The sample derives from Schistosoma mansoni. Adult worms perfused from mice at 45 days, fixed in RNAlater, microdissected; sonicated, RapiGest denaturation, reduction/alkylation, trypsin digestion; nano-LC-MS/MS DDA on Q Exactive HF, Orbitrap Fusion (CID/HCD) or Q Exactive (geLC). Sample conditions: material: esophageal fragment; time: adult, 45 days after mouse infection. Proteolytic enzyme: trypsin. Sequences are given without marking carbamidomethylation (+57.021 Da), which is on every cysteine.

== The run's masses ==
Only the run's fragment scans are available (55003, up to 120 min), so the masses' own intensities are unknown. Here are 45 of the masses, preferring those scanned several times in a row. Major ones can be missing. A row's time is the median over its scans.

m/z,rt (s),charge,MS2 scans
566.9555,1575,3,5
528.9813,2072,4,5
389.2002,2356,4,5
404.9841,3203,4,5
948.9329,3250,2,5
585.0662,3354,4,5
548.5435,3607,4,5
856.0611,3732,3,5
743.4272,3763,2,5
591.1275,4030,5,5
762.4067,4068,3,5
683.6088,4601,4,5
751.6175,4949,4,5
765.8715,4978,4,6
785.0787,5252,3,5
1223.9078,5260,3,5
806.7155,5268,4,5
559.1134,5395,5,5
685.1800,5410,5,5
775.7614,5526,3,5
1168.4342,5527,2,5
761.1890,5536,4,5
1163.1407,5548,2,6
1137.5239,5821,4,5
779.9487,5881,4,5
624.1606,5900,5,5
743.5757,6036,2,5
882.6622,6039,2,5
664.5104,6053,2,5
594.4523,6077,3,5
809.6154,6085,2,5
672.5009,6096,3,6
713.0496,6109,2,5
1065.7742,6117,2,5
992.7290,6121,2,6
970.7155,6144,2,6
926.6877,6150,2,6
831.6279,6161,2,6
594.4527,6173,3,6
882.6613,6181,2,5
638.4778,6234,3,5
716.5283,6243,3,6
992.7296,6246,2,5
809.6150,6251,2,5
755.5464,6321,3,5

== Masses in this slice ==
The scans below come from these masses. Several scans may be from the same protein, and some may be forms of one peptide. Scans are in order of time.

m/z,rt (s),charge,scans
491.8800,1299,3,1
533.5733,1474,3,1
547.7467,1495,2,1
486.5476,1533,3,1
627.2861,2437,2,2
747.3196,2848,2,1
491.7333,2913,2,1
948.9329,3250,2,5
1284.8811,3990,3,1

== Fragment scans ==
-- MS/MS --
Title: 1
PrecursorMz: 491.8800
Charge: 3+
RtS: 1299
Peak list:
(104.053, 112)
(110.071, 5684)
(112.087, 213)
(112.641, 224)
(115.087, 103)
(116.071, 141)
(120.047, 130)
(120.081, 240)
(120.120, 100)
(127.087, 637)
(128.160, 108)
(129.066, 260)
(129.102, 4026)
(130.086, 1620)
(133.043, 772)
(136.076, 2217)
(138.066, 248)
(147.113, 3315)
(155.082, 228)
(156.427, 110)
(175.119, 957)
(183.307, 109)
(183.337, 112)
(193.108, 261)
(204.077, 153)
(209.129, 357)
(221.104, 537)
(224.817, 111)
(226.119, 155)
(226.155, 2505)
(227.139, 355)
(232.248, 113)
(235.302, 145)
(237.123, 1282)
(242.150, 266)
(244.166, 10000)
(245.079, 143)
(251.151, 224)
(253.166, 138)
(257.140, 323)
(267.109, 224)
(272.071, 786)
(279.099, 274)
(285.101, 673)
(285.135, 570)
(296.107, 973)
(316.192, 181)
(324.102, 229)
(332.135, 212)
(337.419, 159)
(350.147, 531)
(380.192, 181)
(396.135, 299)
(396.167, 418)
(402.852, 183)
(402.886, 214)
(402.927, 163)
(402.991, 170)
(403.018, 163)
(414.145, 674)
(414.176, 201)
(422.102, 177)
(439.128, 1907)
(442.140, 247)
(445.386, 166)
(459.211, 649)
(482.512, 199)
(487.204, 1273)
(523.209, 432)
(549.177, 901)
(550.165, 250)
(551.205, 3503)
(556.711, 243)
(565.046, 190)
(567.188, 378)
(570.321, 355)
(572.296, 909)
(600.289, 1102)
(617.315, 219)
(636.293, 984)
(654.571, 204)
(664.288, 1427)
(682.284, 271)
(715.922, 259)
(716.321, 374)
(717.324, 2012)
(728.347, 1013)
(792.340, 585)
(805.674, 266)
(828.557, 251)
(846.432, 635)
Peak identities:
y1 +K 147.11
y2 +P 244.17
y5 +CYD 682.28
b2 +HM(+15.99) 285.10
b3 +E 414.15
b4 +H 551.21
b5 +I 664.29
b6 +Q 792.34
y1-H2O 129.10
y1-NH3 130.09
y2-H2O 226.16
y2-NH3 227.14
b2-CH4SO 221.10
b3-CH4SO 350.15
b3-H2O 396.14
b4-CH4SO 487.20
b5-CH4SO 600.29
b6-CH4SO 728.35
a4 523.21
a5 636.29
int IQ 242.15
int HI 251.15
int EH 267.11
int YD 279.10
int CY-CO 296.11
int CY 324.10
int EHI 380.19
int CYD 439.13
int QCYD 567.19
imm M 104.05
imm H 110.07
imm C(cam) 133.04
imm Y 136.08
Likeliest peptide: HM(+15.99)EHIQCYDPK
Estimated confidence: confident
Next best: nothing close

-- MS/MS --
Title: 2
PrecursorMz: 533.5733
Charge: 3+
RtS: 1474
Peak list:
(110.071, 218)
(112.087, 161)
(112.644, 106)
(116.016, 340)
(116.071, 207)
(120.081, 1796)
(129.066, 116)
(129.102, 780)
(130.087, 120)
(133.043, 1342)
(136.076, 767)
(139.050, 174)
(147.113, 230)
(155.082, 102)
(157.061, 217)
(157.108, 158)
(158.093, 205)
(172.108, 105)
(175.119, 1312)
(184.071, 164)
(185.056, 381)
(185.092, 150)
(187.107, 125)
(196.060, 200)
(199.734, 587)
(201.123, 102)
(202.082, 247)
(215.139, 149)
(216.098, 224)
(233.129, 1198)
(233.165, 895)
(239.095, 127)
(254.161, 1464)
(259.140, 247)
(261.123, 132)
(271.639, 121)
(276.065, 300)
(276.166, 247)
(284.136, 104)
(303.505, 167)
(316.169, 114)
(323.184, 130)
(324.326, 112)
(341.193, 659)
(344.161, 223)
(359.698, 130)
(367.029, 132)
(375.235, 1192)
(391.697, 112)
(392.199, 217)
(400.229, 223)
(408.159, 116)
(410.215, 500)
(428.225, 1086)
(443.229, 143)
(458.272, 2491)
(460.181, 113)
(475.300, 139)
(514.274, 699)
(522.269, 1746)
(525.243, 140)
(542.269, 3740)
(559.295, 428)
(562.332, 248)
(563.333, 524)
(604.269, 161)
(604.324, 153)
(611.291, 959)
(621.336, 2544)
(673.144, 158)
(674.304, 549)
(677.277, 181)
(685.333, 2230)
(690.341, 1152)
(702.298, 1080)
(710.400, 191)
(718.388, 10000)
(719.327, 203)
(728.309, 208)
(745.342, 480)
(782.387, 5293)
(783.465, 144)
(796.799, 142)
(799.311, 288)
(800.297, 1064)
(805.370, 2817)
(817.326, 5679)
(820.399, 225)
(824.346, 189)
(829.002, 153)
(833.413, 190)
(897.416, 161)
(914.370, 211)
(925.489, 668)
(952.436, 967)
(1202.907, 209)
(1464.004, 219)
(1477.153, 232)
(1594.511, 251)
Peak identities:
y1 +R 175.12
y2 +T 276.17
y3 +V 375.24
y4 +M(+15.99) 522.27
y5 +Y 685.33
y6 +P 782.39
y6 2+ 391.70
y7 +D 897.42
b2 +RP 254.16
b3 +S 341.19
b4 +S 428.23
b5 +N 542.27
b5 2+ 271.64
b6 +C 702.30
b7 +D 817.33
b8 +P 914.37
y1-H2O 157.11
y1-NH3 158.09
y2-NH3 259.14
y4-CH4SO 458.27
y5-CH4SO 621.34
y6-CH4SO 718.39
y6-CH4SO 2+ 359.70
y7-CH4SO 833.41
b3-H2O 323.18
b4-H2O 410.22
b5-NH3 525.24
b7-H2O 799.31
b7-NH3 800.30
a4 400.23
a5 514.27
a6 674.30
int SN-H2O 184.07
int PS 185.09
int VT 201.12
int SN 202.08
int PY-CO 233.13
int PY 261.12
int CD 276.07
int PYM(+15.99) 408.16
imm R-NH3 112.09
imm C(cam) 133.04
imm Y 136.08
Likeliest peptide: RPSSNCDPYM(+15.99)VTR
Estimated confidence: confident
Next best: nothing close

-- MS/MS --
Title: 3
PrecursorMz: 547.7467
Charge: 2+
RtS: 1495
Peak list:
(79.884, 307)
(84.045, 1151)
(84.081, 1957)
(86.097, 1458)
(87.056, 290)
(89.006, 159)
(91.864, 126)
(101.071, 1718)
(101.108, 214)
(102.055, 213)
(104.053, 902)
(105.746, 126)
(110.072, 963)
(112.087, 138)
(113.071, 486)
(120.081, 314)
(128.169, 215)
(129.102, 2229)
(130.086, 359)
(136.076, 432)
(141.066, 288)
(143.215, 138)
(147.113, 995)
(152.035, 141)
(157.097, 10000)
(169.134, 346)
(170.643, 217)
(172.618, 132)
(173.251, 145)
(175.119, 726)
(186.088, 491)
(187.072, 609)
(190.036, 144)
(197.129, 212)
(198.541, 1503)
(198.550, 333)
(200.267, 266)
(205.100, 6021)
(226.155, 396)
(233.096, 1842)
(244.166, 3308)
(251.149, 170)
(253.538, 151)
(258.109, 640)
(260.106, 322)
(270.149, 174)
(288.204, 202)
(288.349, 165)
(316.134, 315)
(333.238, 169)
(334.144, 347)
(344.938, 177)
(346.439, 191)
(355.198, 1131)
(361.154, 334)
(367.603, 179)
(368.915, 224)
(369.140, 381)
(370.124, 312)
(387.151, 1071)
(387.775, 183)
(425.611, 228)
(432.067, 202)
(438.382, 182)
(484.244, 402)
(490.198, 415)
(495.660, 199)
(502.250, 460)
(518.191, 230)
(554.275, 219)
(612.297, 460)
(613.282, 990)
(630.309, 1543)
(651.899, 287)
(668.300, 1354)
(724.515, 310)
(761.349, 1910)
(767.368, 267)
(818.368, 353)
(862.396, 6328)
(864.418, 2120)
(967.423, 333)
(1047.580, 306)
Peak identities:
y1 +K 147.11
y2 +P 244.17
y4 +EE 502.25
y5 +Q 630.31
y6 +M 761.35
y7 +T 862.40
b2 +TM 233.10
b3 +T 334.14
y1-H2O 129.10
y1-NH3 130.09
y2-H2O 226.16
y3-H2O 355.20
y4-H2O 484.24
y5-H2O 612.30
y5-NH3 613.28
b3-H2O 316.13
a2 205.10
int QE 258.11
int MQ 260.11
int TMQ 361.15
int QEE-H2O 369.14
int QEE 387.15
int TMQE 490.20
int MQEE 518.19
imm E-H2O 84.05
imm K-NH3 84.08
imm Q 101.07
imm K 101.11
imm E 102.06
imm M 104.05
Likeliest peptide: TMTMQEEPK
Estimated confidence: confident
Next best: nothing close

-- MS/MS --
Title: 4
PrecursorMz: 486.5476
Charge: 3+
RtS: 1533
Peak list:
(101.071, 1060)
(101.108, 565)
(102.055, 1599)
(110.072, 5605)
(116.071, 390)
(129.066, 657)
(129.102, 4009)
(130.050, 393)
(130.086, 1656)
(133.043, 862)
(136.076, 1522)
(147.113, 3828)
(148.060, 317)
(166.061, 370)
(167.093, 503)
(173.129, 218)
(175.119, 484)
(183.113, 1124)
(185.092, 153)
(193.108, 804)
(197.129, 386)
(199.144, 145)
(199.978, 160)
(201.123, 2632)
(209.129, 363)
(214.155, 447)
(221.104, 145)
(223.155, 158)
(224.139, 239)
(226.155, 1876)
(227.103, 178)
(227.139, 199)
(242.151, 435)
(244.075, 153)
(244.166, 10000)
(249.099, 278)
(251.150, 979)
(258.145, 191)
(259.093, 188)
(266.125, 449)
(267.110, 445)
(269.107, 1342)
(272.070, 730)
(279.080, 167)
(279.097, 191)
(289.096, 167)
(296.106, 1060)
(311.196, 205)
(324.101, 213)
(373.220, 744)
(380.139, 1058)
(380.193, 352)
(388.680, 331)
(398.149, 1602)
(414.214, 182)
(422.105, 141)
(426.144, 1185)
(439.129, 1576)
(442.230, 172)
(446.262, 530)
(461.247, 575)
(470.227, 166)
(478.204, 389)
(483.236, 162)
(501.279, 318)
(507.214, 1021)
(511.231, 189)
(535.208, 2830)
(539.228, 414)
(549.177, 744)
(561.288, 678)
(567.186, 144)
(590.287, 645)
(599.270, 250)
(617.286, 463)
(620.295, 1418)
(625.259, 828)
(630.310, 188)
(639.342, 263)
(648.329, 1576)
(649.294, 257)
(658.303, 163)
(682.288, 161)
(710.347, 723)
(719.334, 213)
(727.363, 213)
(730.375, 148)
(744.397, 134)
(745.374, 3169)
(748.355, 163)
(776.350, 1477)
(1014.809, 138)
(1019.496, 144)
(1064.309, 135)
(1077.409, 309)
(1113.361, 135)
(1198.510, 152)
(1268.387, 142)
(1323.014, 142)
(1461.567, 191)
Relative to scan 1, the neutral mass is about 16.00 Da lighter. Recurring here: scan 1's y1, y2 and y5. Moved by the same mass: scan 1's b2 to 269.11, b3 to 398.15, b4 to 535.21, b6 to 776.35.
Peak identities:
y1 +K 147.11
y2 +P 244.17
y5 +CYD 682.29
b2 +HM 269.11
b3 +E 398.15
b4 +H 535.21
b6 +IQ 776.35
b6 2+ 388.68
y1-H2O 129.10
y1-NH3 130.09
y2-H2O 226.16
y2-NH3 227.14
b3-H2O 380.14
a4 507.21
a6 748.36
int EHI 380.19
int CYD 439.13
int MEHI 511.23
int QCYD 567.19
imm Q 101.07
imm K 101.11
imm E 102.06
imm H 110.07
imm C(cam) 133.04
imm Y 136.08
Likeliest peptide: HMEHIQCYDPK
Estimated confidence: confident
Next best: nothing close

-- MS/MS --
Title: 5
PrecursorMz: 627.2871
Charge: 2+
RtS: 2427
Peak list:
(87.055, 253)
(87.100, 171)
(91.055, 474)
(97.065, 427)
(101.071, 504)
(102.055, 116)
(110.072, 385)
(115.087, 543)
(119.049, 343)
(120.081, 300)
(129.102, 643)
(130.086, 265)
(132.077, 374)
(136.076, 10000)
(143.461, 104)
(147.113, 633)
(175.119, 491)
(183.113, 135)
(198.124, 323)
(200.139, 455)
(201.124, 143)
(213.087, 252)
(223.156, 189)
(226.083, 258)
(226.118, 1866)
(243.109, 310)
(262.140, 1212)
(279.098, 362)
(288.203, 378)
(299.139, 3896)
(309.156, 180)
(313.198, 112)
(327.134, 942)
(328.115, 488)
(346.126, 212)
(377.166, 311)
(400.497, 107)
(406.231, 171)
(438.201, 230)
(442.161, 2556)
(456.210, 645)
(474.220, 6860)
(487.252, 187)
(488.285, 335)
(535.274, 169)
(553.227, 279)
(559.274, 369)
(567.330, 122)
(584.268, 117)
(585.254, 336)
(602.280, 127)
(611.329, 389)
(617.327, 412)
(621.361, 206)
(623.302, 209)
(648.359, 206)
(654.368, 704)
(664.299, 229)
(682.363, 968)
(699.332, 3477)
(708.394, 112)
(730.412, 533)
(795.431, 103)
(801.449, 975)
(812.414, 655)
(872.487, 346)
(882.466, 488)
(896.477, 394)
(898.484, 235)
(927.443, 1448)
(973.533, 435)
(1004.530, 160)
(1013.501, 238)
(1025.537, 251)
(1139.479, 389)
Peak identities:
y1 +K 147.11
y2 +D 262.14
y3 +D 377.17
y4 +P 474.22
y5 +Q 602.28
y6 +P 699.33
y7 +L 812.41
y8 +D 927.44
b2 +YY 327.13
b3 +D 442.16
y1-H2O 129.10
y1-NH3 130.09
y4-H2O 456.21
y5-H2O 584.27
y5-NH3 585.25
a2 299.14
int PQ-CO 198.12
int PD 213.09
int PQ 226.12
int YD 279.10
int PDD 328.12
int PQPD 438.20
int PQPDD 553.23
imm Q 101.07
imm Y 136.08
Likeliest peptide: YYDLPQPDDK
Estimated confidence: confident
Next best: nothing close
Looks chimeric with: VGRPSNAPQTAALEAELR, 3+, precursor 627.34. Ions: y1 175.12, y2 288.20, b3 313.20, y4 488.29, b6 611.33, y5 617.33, b7 682.36, y6 730.41, y7 801.45, y8 872.49, y9 973.53

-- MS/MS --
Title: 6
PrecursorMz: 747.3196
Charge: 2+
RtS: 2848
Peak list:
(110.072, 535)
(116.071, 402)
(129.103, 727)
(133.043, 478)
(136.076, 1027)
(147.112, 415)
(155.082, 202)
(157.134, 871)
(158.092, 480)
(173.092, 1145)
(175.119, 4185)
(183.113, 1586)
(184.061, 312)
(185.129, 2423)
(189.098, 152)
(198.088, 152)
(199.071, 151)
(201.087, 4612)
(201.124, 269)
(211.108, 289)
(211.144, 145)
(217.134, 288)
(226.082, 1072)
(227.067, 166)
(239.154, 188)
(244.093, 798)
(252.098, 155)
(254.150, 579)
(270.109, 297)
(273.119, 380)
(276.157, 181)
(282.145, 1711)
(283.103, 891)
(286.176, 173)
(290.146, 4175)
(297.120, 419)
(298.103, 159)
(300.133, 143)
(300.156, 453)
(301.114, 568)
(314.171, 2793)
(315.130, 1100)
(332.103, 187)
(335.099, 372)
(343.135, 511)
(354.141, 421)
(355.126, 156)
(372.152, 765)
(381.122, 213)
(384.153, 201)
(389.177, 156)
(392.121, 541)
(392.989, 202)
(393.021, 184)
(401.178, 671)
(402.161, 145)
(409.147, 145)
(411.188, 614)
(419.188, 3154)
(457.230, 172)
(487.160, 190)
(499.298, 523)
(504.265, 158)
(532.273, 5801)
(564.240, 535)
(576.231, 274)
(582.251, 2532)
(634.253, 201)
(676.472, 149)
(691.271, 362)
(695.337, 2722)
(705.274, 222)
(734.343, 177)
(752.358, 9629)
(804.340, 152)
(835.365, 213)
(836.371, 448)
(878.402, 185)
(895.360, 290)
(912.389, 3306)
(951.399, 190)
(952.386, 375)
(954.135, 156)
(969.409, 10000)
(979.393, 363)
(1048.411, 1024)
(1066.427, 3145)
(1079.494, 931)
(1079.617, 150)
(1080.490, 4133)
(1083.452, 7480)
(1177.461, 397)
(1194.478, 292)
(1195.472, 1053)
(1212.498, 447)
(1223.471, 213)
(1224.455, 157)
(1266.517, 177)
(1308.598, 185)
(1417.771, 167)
Peak identities:
y1 +R 175.12
y2 +D 290.15
y3 +E 419.19
y4 +L 532.27
y5 +Y 695.34
y6 +G 752.36
y7 +C 912.39
y8 +G 969.41
y9 +N 1083.45
y10 +E 1212.50
b2 +(-17.03)-QV 211.11
b3 +A 282.15
b4 +E 411.19
b6 +NG 582.25
y1-NH3 158.09
y2-NH3 273.12
y3-H2O 401.18
y3-NH3 402.16
y6-H2O 734.34
y7-NH3 895.36
y8-H2O 951.40
y8-NH3 952.39
y9-NH3 1066.43
y10-H2O 1194.48
y10-NH3 1195.47
y11-NH3 1266.52
b6-H2O 564.24
a2 183.11
a3 254.15
int AE-CO 173.09
int AE 201.09
int EN-H2O 226.08
int EN 244.09
int ENG-H2O 283.10
int AEN-H2O 297.12
int VAE 300.16
int ENG 301.11
int AEN 315.13
int NGC 332.10
int AENG 372.15
int CGY 381.12
imm C(cam) 133.04
imm Y 136.08
Likeliest peptide: (-17.03)-QVAENGCGYLEDR
Estimated confidence: confident
Next best: nothing close

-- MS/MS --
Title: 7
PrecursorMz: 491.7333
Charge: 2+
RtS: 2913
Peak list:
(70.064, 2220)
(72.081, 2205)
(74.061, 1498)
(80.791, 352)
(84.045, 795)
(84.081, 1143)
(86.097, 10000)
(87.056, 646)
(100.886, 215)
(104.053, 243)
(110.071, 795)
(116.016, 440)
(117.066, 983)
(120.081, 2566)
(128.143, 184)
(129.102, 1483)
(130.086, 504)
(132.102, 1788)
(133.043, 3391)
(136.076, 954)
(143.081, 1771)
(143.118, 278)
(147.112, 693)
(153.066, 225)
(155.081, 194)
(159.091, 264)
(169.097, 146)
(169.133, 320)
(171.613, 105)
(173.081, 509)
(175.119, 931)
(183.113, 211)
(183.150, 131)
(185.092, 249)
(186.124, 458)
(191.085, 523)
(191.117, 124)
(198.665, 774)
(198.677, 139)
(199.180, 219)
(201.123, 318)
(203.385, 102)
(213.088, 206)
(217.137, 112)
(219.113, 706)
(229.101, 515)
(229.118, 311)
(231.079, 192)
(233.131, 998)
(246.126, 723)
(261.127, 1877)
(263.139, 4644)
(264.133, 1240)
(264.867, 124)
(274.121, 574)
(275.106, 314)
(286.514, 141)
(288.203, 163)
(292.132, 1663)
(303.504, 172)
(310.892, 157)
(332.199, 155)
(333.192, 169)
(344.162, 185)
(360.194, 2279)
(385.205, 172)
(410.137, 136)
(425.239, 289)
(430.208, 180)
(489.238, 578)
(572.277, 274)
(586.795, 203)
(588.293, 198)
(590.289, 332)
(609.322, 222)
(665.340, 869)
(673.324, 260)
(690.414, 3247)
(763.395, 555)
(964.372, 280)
Peak identities:
y1 +L 132.10
y2 +C 292.13
b2 +M(+15.99)L 261.13
b3 +V 360.19
b4 +E 489.24
b5 +T 590.29
y2-H2O 274.12
b4-CH4SO 425.24
b5-H2O 572.28
b6-H2O 673.32
a2 233.13
a3 332.20
imm V 72.08
imm T 74.06
imm E-H2O 84.05
imm L/I 86.10
imm M 104.05
imm C(cam) 133.04
Likeliest peptide: M(+15.99)LVETTCL
Estimated confidence: confident
Next best: nothing close

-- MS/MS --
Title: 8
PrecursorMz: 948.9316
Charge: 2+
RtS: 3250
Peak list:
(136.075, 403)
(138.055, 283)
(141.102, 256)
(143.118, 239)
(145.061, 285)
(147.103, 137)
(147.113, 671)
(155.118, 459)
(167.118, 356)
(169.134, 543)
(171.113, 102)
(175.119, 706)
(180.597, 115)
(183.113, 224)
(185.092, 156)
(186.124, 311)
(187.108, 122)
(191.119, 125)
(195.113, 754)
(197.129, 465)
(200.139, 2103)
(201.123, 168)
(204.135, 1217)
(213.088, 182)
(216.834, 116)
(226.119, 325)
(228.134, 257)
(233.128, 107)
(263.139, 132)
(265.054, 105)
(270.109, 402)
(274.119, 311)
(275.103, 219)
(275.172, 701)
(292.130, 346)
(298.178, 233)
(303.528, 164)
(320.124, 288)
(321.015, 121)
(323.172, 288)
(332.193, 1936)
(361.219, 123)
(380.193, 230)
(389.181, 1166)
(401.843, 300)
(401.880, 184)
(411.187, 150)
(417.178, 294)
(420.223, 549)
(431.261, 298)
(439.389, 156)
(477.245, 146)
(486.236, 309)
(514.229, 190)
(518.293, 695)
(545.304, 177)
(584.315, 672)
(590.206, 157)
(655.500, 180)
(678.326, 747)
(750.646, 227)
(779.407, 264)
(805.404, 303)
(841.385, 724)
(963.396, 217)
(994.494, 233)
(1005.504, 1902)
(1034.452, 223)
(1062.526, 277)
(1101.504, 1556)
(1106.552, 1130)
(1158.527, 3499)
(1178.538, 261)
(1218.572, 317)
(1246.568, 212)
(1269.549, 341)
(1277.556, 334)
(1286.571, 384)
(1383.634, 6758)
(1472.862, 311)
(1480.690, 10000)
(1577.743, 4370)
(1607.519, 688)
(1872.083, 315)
Peak identities:
y1 +K 147.11
y2 +G 204.14
y3 +A 275.17
y4 +G 332.19
y5 +V 431.26
y6 +S 518.29
y7 +C 678.33
y8 +Y 841.39
y10 +PY 1101.50
y11 +G 1158.53
y13 +PQ 1383.63
y14 +P 1480.69
y15 +P 1577.74
b3 +N(+0.98)GF 320.12
b4 +P 417.18
b5 +P 514.23
y2-H2O 186.12
y2-NH3 187.11
y12-NH3 1269.55
a2 145.06
a3 292.13
a4 389.18
a5 486.24
int PP-CO 167.12
int PP 195.11
int PQ 226.12
int VGA 228.13
int PPQ 323.17
int PPQG 380.19
int PPPQ 420.22
int PPPQG 477.25
imm Y 136.08
Likeliest peptide: N(+0.98)GFPPPQGPYYCSVGAGK
Estimated confidence: fairly confident
Next best: nothing close

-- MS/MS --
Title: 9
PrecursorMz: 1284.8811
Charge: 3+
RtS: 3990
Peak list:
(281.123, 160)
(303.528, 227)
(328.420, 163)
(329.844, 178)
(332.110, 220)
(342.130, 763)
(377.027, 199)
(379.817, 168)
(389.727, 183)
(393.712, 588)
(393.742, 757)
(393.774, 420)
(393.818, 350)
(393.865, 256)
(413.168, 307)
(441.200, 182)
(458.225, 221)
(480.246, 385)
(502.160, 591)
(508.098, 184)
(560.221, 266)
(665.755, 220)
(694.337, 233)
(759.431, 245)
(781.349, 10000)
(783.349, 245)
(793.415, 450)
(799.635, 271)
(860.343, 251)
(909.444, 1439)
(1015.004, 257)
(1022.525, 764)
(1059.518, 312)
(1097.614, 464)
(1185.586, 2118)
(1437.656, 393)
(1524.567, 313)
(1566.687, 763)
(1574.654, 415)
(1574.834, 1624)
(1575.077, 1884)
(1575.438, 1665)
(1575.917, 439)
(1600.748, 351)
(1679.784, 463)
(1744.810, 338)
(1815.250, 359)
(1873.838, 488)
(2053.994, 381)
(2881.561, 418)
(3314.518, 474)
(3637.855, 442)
Peak identities:
y6 781.35
y7 +K 909.44
y8 +L 1022.53
y9 +Y 1185.59
y13 1600.75
y15 +GS 1744.81
y16 +E 1873.84
b4 441.20
int PED 342.13
int PEDC 502.16
Likeliest peptide: VPEDCPMWNFDGSSTGQAEGSNSDVYLKPCAMFR
Estimated confidence: tentative
Next best: nothing close

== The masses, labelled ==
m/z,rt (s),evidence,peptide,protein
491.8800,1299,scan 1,HM(+15.99)EHIQCYDPK,Glutamine synthetase (G4V9E4)
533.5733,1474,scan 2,RPSSNCDPYM(+15.99)VTR,Glutamine synthetase (G4V9E4)
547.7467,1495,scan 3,TMTMQEEPK,Glutamine synthetase (G4V9E4)
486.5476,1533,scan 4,HMEHIQCYDPK,Glutamine synthetase (G4V9E4)
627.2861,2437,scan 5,YYDLPQPDDK,Glutamine synthetase (G4V9E4)
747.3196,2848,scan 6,(-17.03)-QVAENGCGYLEDR,Glutamine synthetase (G4V9E4)
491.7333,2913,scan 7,M(+15.99)LVETTCL,Glutamine synthetase (G4V9E4)
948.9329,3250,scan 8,N(+0.98)GFPPPQGPYYCSVGAGK,Glutamine synthetase (G4V9E4)
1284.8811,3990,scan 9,VPEDCPMWNFDGSSTGQAEGSNSDVYLKPCAMFR (uncertain),"Glutamine synthetase (G4V9E4), if the peptide is right"

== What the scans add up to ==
- Scans 1, 2, 3, 4, 5, 6, 7 and 8: 7 peptides of Glutamine synthetase (G4V9E4). These scans cover residues 18-27, 46-54, 154-171, 284-294 and 331-364 of its 364 residues. Scan 9 may belong here too.